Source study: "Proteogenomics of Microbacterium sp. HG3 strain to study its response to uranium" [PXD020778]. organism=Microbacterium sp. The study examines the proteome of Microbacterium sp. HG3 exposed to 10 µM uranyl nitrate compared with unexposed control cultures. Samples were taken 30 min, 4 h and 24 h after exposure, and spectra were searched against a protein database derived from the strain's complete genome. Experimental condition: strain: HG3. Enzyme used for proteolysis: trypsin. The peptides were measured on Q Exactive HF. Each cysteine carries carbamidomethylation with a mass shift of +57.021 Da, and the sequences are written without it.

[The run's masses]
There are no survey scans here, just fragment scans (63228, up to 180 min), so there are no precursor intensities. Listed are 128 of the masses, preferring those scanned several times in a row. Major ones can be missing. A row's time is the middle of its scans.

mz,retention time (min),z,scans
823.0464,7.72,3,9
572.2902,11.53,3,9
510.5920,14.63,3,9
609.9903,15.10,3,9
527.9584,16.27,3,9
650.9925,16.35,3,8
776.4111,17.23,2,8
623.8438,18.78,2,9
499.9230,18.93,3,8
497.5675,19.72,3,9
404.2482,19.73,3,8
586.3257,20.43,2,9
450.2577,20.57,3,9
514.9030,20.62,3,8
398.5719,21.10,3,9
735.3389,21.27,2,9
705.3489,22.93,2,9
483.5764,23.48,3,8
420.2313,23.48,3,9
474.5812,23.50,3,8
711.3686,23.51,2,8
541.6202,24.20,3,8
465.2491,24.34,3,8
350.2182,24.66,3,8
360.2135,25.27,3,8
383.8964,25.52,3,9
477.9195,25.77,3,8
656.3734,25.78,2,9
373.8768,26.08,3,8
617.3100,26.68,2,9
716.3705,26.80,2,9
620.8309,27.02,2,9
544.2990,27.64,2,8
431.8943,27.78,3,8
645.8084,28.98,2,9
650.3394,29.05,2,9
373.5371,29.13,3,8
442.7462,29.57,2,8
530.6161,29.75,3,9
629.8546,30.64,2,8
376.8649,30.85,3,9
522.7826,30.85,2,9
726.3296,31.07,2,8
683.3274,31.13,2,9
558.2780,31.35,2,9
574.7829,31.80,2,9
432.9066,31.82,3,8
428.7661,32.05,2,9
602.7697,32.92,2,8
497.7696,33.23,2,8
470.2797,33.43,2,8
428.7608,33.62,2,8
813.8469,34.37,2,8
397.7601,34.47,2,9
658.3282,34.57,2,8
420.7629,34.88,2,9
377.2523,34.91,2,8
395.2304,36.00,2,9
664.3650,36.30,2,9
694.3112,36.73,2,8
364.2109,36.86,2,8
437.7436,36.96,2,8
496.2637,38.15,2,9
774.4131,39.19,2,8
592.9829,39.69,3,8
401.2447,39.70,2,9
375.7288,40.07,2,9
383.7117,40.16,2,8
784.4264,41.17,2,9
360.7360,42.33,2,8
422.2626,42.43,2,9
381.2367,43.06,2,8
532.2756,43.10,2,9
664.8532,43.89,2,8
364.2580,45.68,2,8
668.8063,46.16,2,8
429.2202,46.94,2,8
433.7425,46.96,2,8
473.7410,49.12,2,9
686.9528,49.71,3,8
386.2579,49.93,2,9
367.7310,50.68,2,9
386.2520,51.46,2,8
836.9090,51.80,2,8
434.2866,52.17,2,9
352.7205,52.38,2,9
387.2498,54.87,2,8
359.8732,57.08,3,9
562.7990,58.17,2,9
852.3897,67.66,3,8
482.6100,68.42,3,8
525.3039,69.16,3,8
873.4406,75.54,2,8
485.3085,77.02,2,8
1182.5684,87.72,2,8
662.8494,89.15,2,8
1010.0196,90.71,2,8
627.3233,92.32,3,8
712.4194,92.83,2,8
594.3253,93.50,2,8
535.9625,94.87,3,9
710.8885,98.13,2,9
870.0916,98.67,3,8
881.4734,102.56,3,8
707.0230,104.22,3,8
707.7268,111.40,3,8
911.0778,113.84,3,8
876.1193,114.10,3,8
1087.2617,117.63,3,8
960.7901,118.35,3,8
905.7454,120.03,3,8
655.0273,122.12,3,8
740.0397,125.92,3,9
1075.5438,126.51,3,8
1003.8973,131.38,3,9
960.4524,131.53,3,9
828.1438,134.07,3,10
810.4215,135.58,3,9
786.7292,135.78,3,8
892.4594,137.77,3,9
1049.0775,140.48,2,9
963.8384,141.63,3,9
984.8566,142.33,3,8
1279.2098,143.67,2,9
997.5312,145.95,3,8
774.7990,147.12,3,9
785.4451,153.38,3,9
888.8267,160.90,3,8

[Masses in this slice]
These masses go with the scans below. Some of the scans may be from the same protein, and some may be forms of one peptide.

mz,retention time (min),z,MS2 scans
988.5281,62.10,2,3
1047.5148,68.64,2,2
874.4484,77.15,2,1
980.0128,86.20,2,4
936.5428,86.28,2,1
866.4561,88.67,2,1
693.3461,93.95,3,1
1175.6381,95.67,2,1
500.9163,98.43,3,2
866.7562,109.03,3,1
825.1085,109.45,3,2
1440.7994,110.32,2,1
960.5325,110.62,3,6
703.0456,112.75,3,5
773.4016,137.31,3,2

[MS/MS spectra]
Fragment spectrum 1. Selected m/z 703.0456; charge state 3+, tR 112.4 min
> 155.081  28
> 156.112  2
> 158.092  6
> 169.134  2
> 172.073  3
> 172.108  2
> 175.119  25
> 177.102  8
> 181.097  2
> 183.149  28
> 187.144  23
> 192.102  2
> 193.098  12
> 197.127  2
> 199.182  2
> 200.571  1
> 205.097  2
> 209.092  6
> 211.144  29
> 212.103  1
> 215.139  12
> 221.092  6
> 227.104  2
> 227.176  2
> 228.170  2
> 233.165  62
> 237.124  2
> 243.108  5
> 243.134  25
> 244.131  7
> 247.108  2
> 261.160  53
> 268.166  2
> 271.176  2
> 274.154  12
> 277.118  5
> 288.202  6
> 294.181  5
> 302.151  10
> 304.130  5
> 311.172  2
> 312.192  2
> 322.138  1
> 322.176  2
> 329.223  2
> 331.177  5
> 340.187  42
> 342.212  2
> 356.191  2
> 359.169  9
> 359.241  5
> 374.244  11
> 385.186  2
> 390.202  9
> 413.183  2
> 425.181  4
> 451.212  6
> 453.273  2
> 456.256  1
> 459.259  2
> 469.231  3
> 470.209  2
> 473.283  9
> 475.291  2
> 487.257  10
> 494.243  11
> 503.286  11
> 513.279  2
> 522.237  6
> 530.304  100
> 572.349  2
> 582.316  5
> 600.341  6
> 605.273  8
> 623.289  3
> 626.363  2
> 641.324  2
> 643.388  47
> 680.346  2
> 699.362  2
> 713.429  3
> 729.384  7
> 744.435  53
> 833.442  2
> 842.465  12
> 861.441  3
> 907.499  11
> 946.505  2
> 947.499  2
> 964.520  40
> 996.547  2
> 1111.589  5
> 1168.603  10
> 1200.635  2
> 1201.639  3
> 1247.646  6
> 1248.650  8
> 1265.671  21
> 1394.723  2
Match: FIIEPLEPGFGYTIGNALR
Certainty: firm
Peaks accounted for: internal-PG 155.081, y1-NH3 158.092, internal-GN 172.073, y1 175.119, internal-GF-CO 177.102, internal-PL-CO 183.149, internal-TI-CO 187.144, internal-GY-CO 193.098, internal-TI-H2O 197.127, internal-II-CO 199.182, internal-GF 205.097, internal-EP-H2O 209.092, internal-PL 211.144, internal-TI 215.139, internal-GY 221.092, internal-EP 227.104, internal-II 227.176, a2 233.165, internal-GNA 243.108, internal-IE 243.134, b2 261.160, y2-NH3 271.176, y2 288.202, internal-PGF 302.151, internal-GYT-H2O 304.130, internal-GYT 322.138, internal-IEP-H2O 322.176, internal-IEP 340.187, y3-NH3 342.212, internal-IGNA 356.191, internal-PGFG 359.169, y3 359.241, b3 374.244, internal-GFGY 425.181, internal-IIEP 453.273, y4-NH3 456.256, internal-EPLE 469.231, y4 473.283, a4 475.291, b4 503.286, y5-NH3 513.279, internal-PGFGY 522.237, y5 530.304, b5 600.341, y6-NH3 626.363, internal-PLEPGF 641.324, y6 643.388, b6 713.429, y7 744.435, b7 842.465, y8 907.499, y9-H2O 946.505, y9-NH3 947.499, y9 964.520, b9 996.547, y10 1111.589, y11 1168.603, b11 1200.635, b11 M+1 1201.639, y12-H2O 1247.646, y12-H2O M+1 1248.650, y12 1265.671

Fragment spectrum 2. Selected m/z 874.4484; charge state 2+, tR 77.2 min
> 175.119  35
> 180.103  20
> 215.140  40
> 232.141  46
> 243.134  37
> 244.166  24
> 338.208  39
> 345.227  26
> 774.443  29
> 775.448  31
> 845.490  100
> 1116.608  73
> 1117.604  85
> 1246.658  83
Match: ELLM[Oxidation]EGDVASAATVLGR
Certainty: good
Peaks accounted for: y1 175.119, a2 215.140, y2 232.141, b2 243.134, b3-H2O 338.208, y3 345.227, y8 774.443, y9 845.490, y12 1116.608, y12 M+1 1117.604

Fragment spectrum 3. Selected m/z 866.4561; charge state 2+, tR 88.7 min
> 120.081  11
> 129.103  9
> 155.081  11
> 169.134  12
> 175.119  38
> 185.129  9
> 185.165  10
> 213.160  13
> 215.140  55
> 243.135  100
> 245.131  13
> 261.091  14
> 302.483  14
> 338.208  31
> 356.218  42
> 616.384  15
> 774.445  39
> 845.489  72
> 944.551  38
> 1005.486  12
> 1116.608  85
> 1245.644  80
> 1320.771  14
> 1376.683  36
Compared with scan 2, this peptide measures about 15.98 Da lighter. Recurring here: that scan's b2, y1, y8, y9 and y12.
Match: ELLMEGDVASAATVLGR
Certainty: good
Peaks accounted for: y1 175.119, internal-VL-CO 185.165, internal-VL 213.160, a2 215.140, b2 243.135, internal-LM 245.131, internal-ME 261.091, b3-H2O 338.208, b3 356.218, y6 616.384, y8 774.445, y9 845.489, y10 944.551, y12 1116.608, y13 1245.644, y14 1376.683

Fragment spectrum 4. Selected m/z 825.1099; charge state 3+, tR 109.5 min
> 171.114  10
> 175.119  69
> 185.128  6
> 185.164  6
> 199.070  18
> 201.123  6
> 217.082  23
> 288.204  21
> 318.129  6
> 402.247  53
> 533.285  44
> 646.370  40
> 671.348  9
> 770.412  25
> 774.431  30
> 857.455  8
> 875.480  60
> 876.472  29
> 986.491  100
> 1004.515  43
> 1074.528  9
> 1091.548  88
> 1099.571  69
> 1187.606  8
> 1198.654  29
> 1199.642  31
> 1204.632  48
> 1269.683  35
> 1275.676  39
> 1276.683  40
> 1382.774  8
Match: REGINTVSELVALSETQLMNIR
Certainty: firm
Peaks accounted for: internal-GI 171.114, y1 175.119, internal-AL 185.128, internal-SE-H2O 199.070, internal-TV 201.123, internal-SE 217.082, y2 288.204, internal-SET 318.129, y3 402.247, y4 533.285, y5 646.370, b6 671.348, b7 770.412, y6 774.431, b8 857.455, y7 875.480, b9 986.491, y8 1004.515, y9-NH3 1074.528, y9 1091.548, b10 1099.571, y10-NH3 1187.606, b11 1198.654, y10 1204.632, b12 1269.683, y11 1275.676, y11 M+1 1276.683, b13 1382.774

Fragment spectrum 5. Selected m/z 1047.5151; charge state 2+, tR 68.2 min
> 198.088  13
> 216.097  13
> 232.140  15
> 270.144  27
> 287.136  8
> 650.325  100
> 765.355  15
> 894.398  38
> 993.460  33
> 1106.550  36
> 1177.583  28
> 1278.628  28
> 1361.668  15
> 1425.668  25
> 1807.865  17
Match: ASGAPATLM[Oxidation]TALVEDPTGYGR
Certainty: firm
Peaks accounted for: b3-H2O 198.088, b3 216.097, y2 232.140, internal-PAT 270.144, b4 287.136, y6 650.325, y7 765.355, y8 894.398, y9 993.460, y10 1106.550, y11 1177.583, y12 1278.628, y13-CH4SO 1361.668, y13 1425.668, y17 1807.865

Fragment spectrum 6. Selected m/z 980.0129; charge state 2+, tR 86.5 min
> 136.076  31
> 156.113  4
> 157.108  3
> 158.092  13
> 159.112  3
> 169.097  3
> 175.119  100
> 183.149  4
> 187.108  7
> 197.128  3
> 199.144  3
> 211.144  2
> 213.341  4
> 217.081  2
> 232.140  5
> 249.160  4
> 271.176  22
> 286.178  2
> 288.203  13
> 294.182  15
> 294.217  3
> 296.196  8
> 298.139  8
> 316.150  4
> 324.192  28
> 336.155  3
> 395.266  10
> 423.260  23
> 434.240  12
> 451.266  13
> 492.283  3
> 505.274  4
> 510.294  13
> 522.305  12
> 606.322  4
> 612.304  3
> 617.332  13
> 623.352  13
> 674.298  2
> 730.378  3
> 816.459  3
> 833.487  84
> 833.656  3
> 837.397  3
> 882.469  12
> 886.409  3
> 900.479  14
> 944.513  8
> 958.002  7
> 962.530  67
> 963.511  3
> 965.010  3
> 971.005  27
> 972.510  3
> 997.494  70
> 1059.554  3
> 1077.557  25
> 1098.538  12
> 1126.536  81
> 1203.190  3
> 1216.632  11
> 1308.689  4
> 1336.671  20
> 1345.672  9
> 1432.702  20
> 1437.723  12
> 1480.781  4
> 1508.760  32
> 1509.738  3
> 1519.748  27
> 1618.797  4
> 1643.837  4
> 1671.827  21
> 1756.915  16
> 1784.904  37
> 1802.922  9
Match: [Gln->pyro-Glu]-QLVVSSERDEPITAYLR
Certainty: firm
Peaks accounted for: immonium Y 136.076, y1-H2O 157.108, y1-NH3 158.092, internal-VS-CO 159.112, internal-VS-H2O 169.097, y1 175.119, internal-PI-CO 183.149, internal-VS 187.108, a2 197.128, internal-VV 199.144, internal-PI 211.144, internal-SE 217.081, y2-NH3 271.176, internal-VVS 286.178, y2 288.203, a3 296.196, b3 324.192, internal-TAY 336.155, a4 395.266, b4 423.260, y3-NH3 434.240, y3 451.266, b5-H2O 492.283, y4-NH3 505.274, b5 510.294, y4 522.305, y5-NH3 606.322, b11(2+) 612.304, y10(2+) 617.332, y5 623.352, y7-NH3 816.459, y7 833.487, b8 882.469, y8-H2O 944.513, y8 962.530, parent-H2O(2+) 971.005, b9 997.494, y9-H2O 1059.554, y9 1077.557, a10 1098.538, b10 1126.536, y10-NH3 1216.632, b12 1336.671, y11-NH3 1345.672, y12-NH3 1432.702, b13 1437.723, b14 1508.760, y13-NH3 1519.748, y14-NH3 1618.797, a15 1643.837, b15 1671.827, a16 1756.915, b16 1784.904

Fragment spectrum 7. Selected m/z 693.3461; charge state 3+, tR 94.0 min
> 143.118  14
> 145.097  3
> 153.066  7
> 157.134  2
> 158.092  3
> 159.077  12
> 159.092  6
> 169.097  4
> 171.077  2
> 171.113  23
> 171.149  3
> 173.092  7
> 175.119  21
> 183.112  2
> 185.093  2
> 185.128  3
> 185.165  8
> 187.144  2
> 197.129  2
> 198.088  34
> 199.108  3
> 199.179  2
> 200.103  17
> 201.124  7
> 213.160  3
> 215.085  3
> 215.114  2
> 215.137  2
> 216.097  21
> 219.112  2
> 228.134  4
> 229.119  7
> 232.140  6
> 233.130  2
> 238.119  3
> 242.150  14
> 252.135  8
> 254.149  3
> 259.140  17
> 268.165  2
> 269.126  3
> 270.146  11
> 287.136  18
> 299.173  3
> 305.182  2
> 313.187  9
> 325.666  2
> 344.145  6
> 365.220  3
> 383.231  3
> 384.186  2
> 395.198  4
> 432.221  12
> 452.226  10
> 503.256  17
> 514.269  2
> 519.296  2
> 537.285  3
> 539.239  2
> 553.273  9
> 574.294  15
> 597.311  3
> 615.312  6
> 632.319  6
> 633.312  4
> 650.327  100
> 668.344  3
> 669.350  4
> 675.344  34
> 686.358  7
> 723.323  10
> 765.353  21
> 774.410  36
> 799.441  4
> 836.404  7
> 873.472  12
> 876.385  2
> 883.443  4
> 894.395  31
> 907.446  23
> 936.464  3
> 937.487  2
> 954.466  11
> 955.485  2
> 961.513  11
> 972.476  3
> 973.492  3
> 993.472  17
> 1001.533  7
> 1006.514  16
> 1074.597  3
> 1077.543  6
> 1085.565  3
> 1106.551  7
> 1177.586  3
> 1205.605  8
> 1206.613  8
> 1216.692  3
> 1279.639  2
Against scan 5, the neutral mass is about 16.00 Da lighter. Recurring here: that scan's b4, y2, y6, y7, y8, y9, y10 and y11.
Match: ASGAPATLMTALVEDPTGYGR
Certainty: firm
Peaks accounted for: internal-AT-CO 145.097, internal-AL-CO 157.134, y1-NH3 158.092, b2 159.077, internal-AP 169.097, internal-PT-CO 171.113, internal-AT 173.092, y1 175.119, internal-AL 185.128, internal-LV-CO 185.165, internal-TL-CO 187.144, internal-TL-H2O 197.129, b3-H2O 198.088, internal-PT 199.108, internal-VE-CO 201.124, internal-LV 213.160, y2-NH3 215.114, internal-TL 215.137, b3 216.097, internal-VE 229.119, y2 232.140, internal-PAT-H2O 252.135, a4 259.140, b4-H2O 269.126, internal-PAT 270.146, b4 287.136, y6(2+) 325.666, internal-VED 344.145, internal-PATL 383.231, b5 384.186, y4 452.226, internal-PATLM 514.269, y5 553.273, y6-H2O 632.319, y6 650.327, b8 669.350, y7 765.353, y8-H2O 876.385, b10-H2O 883.443, y8 894.395, b11-H2O 954.466, b11 972.476, y9 993.472, b12 1085.565, y10 1106.551, y11 1177.586
Apparently also in the isolation window: DAWGHGVLAVAQVVTAAGAER (3+), giving y4 432.221, y5 503.256, y6 574.294, y7 675.344, b7 723.323, y8 774.410, b8 836.404, b9 907.446, y10 1001.533, b10 1006.514, b11 1077.543, b12 1205.605

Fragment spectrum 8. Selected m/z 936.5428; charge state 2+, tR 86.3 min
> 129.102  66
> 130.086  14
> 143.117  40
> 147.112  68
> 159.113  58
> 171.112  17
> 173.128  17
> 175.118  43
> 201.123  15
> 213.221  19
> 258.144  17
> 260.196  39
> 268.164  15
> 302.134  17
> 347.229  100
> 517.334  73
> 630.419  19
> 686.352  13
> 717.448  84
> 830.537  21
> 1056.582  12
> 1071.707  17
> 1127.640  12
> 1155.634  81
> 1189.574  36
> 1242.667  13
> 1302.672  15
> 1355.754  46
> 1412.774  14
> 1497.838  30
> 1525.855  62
Match: SVDEVRDKLISLGLSLK
Certainty: firm
Peaks accounted for: y1-H2O 129.102, y1-NH3 130.086, internal-LG-CO 143.117, y1 147.112, a2 159.113, internal-LG 171.112, internal-IS-CO 173.128, internal-IS 201.123, internal-SLG 258.144, y2 260.196, b3 302.134, y3 347.229, y5 517.334, y6 630.419, b6 686.352, y7 717.448, y8 830.537, y10 1071.707, a10 1127.640, b10 1155.634, b11 1242.667, b12 1355.754, b13 1412.774, b14 1525.855

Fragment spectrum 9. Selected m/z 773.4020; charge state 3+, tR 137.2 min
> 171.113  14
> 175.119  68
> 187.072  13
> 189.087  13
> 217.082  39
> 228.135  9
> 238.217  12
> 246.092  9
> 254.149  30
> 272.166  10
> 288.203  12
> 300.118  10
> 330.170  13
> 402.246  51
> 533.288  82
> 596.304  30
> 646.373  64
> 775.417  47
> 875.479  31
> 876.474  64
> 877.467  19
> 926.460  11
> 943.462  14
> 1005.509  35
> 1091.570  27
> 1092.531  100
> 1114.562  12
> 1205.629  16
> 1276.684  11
Against scan 4, this peptide measures about 155.12 Da lighter. Shared peaks include that scan's y1, y2, y3, y4 and y5.
Match: EGINTVSELVALSETQ[Deamidated]LMNIR
Certainty: firm
Peaks accounted for: internal-GI 171.113, y1 175.119, b2 187.072, internal-SE-CO 189.087, internal-SE 217.082, internal-IN 228.135, internal-MN 246.092, a3 272.166, y2 288.203, y3 402.246, y4 533.288, b6-H2O 596.304, y5 646.373, y6 775.417, y7 876.474, b9-NH3 926.460, b9 943.462, y8 1005.509, y9 1092.531, y10 1205.629

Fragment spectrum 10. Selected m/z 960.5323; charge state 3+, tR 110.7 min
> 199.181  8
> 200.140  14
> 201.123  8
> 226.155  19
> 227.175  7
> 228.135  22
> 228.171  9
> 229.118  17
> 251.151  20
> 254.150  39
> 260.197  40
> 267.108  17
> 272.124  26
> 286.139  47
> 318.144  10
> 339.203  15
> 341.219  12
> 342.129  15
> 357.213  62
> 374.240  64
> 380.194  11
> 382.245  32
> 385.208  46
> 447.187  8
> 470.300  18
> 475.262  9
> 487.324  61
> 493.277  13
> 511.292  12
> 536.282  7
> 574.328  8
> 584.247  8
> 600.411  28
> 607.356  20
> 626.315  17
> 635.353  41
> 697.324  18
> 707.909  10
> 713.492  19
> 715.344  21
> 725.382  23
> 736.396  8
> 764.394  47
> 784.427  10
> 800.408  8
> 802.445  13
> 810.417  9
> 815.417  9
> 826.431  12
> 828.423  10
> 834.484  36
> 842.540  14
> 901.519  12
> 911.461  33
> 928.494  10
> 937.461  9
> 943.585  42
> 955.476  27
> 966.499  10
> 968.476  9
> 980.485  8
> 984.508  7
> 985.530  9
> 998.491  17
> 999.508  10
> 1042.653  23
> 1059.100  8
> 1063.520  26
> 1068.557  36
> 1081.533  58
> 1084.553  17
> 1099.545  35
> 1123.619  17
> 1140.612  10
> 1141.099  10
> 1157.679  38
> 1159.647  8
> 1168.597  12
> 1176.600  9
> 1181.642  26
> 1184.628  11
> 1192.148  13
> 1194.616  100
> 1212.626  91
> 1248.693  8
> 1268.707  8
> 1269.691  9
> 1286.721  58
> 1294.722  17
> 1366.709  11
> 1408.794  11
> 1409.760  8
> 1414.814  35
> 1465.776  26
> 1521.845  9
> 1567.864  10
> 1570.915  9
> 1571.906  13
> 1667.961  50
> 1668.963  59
Match: IDGVLHEFSTIPGVKEDVTEIILNIK
Certainty: firm
Peaks accounted for: internal-II-CO 199.181, internal-LN-CO 200.140, a2 201.123, internal-II 227.175, internal-LN 228.135, internal-VK 228.171, b2 229.118, internal-LH 251.151, internal-PGV 254.150, y2 260.197, internal-HE 267.108, internal-DGV 272.124, b3 286.139, internal-ILN 341.219, y3-NH3 357.213, y3 374.240, internal-LHE 380.194, internal-PGVK 382.245, b4 385.208, y4-NH3 470.300, y4 487.324, internal-PGVKE 511.292, y5 600.411, a6 607.356, internal-PGVKED 626.315, b6 635.353, y12(2+) 707.909, y6 713.492, a7 736.396, b7 764.394, y15(2+) 834.484, y7 842.540, b8 911.461, y8 943.585, b9-H2O 980.485, b9 998.491, y9 1042.653, b10-H2O 1081.533, b10 1099.545, y10 1157.679, a11 1184.628, b11-H2O 1194.616, b11 1212.626, y11-H2O 1268.707, y11-NH3 1269.691, y11 1286.721, b13 1366.709, y12 1414.814, b14 1465.776, y14 1570.915, y14 M+1 1571.906, y15 1667.961, y15 M+1 1668.963

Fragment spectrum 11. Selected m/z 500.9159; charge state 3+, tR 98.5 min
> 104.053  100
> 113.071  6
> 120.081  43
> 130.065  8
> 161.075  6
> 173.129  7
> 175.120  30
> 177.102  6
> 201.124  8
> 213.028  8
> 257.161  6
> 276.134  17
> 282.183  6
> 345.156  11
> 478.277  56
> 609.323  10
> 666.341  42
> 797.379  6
Match: FQSLVEMGMGFVR
Certainty: firm
Peaks accounted for: immonium M 104.053, immonium F 120.081, internal-SL-CO 173.129, y1 175.120, internal-SL 201.124, y2-NH3 257.161, b2 276.134, b3-H2O 345.156, y4 478.277, y5 609.323, y6 666.341, y7 797.379

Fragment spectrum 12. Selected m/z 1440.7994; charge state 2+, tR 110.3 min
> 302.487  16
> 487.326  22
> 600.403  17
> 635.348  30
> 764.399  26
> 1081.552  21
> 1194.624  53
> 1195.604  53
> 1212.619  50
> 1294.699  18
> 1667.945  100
Match: IDGVLHEFSTIPGVKEDVTEIILNIK as its M+1 isotope
Certainty: tentative
Peaks accounted for: y4 487.326, y5 600.403, b6 635.348, b7 764.399, b11-H2O 1194.624, b11 1212.619, y15 1667.945

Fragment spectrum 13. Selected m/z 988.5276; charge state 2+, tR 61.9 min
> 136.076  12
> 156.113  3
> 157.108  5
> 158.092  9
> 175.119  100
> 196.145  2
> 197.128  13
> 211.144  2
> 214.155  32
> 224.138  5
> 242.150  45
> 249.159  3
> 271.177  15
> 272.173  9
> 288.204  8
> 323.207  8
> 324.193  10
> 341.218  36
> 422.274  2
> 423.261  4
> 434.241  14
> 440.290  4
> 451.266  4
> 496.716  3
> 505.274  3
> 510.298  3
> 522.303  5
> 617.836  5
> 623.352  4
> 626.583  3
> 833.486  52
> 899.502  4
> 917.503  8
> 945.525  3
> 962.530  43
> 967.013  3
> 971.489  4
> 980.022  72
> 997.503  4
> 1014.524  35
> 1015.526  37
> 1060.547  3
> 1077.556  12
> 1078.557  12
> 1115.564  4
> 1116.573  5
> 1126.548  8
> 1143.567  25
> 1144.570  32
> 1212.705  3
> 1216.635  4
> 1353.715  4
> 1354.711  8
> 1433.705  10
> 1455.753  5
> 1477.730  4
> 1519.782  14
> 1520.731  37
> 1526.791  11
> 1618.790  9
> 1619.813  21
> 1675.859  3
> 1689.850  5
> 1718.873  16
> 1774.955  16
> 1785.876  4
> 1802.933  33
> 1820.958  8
Compared with scan 6, this peptide measures about 17.03 Da heavier. Recurring here: scan 6's y1, y2, y3, y4, y5, y7, y8 and y9. Shifted by that mass: scan 6's b3 to 341.218, b4 to 440.290, b8 to 899.502, b9 to 1014.524, b10 to 1143.567.
Match: QLVVSSERDEPITAYLR
Certainty: firm
Peaks accounted for: immonium Y 136.076, y1-H2O 157.108, y1-NH3 158.092, y1 175.119, internal-PI 211.144, a2 214.155, b2-H2O 224.138, b2 242.150, y2-NH3 271.177, y2 288.204, b3-H2O 323.207, b3-NH3 324.193, b3 341.218, b4-H2O 422.274, b4-NH3 423.261, y3-NH3 434.241, b4 440.290, y3 451.266, y4-NH3 505.274, b5-NH3 510.298, y4 522.303, y5 623.352, y7 833.486, b8 899.502, y8 962.530, parent-NH3(2+) 980.022, b9-NH3 997.503, b9 1014.524, b9 M+1 1015.526, y9 1077.556, y9 M+1 1078.557, a10 1115.564, a10 M+1 1116.573, b10-NH3 1126.548, b10 1143.567, b10 M+1 1144.570, y10-NH3 1216.635, b12 1353.715, y14-NH3 1618.790

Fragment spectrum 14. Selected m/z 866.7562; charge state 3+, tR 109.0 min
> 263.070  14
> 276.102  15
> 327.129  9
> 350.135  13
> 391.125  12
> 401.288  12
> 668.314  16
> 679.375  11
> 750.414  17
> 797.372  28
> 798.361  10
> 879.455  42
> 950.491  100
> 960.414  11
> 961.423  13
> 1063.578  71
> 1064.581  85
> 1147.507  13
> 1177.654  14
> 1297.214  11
Match: no confident match
Part of the spectrum fits: M[Oxidation]VHNGIEYADM[Oxidation]QLIAEAYDLIR (3+), giving y3 401.288, b6 668.314, y5 679.375, y6 750.414, y7 879.455, y8 950.491, y9 1063.578

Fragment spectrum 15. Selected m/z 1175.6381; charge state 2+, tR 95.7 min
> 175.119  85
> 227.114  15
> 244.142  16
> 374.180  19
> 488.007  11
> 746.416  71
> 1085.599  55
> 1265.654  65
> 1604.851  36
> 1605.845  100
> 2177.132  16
Relative to scan 1, this peptide measures about 243.15 Da heavier. The peaks in common include that scan's y1 and y12. Moved by the same mass: that scan's b4 to 746.416 (b6 here), b7 to 1085.599 (b9 here).
Match: SRFIIEPLEPGFGYTIGNALR
Certainty: tentative
Peaks accounted for: y1 175.119, b2-NH3 227.114, b2 244.142, b3-NH3 374.180, b6 746.416, b9 1085.599, y12 1265.654, y15 1604.851

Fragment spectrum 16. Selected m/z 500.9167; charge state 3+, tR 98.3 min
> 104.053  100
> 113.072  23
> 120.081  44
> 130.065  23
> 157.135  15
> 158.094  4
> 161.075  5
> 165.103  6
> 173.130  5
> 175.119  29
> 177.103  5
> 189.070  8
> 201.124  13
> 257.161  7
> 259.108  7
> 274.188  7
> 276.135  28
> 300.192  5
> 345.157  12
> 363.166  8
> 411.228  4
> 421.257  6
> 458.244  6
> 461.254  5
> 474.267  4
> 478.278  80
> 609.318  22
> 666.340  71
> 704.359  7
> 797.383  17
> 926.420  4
Same precursor as scan 11 and at about the same time. Shared peaks include that scan's b2, y1, y4, y5, y6 and y7.
Match: FQSLVEMGMGFVR
Certainty: firm
Peaks accounted for: immonium M 104.053, immonium F 120.081, y1-NH3 158.094, internal-MG-CO 161.075, internal-SL-CO 173.130, y1 175.119, internal-MG 189.070, internal-SL 201.124, y2-NH3 257.161, b2-NH3 259.108, y2 274.188, b2 276.135, internal-SLV 300.192, b3-H2O 345.157, b3 363.166, y3 421.257, b4-H2O 458.244, y4-NH3 461.254, y4 478.278, y5 609.318, y6 666.340, b6 704.359, y7 797.383, y8 926.420

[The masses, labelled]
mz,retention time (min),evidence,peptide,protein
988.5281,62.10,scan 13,QLVVSSERDEPITAYLR,DNA-directed RNA polymerase subunit alpha (A0ACD4B485)
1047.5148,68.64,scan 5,ASGAPATLM[Oxidation]TALVEDPTGYGR,-
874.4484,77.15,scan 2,ELLM[Oxidation]EGDVASAATVLGR,-
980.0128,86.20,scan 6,[Gln->pyro-Glu]-QLVVSSERDEPITAYLR,DNA-directed RNA polymerase subunit alpha (A0ACD4B485)
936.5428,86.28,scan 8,SVDEVRDKLISLGLSLK,DNA-directed RNA polymerase subunit alpha (A0ACD4B485)
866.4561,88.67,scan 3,ELLMEGDVASAATVLGR,-
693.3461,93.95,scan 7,ASGAPATLMTALVEDPTGYGR,-
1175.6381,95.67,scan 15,SRFIIEPLEPGFGYTIGNALR (uncertain),"DNA-directed RNA polymerase subunit alpha (A0ACD4B485), if the peptide is right"
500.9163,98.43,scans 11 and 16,FQSLVEMGMGFVR,-
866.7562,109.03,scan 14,unlabelled,-
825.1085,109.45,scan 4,REGINTVSELVALSETQLMNIR,DNA-directed RNA polymerase subunit alpha (A0ACD4B485)
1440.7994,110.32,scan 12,IDGVLHEFSTIPGVKEDVTEIILNIK as its M+1 isotope (uncertain),"DNA-directed RNA polymerase subunit alpha (A0ACD4B485), if the peptide is right"
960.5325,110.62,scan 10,IDGVLHEFSTIPGVKEDVTEIILNIK,DNA-directed RNA polymerase subunit alpha (A0ACD4B485)
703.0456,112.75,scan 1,FIIEPLEPGFGYTIGNALR,DNA-directed RNA polymerase subunit alpha (A0ACD4B485)
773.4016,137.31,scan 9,EGINTVSELVALSETQ[Deamidated]LMNIR,DNA-directed RNA polymerase subunit alpha (A0ACD4B485)

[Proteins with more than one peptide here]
- Scans 1, 4, 6, 8, 9, 10 and 13: 6 peptides of DNA-directed RNA polymerase subunit alpha (NMQ05_14460, A0ACD4B485, Microbacterium maritypicum). These scans cover residues 21-39, 56-98, 266-287 and 293-309 of its 329 residues. Scans 12 and 15 may belong here too.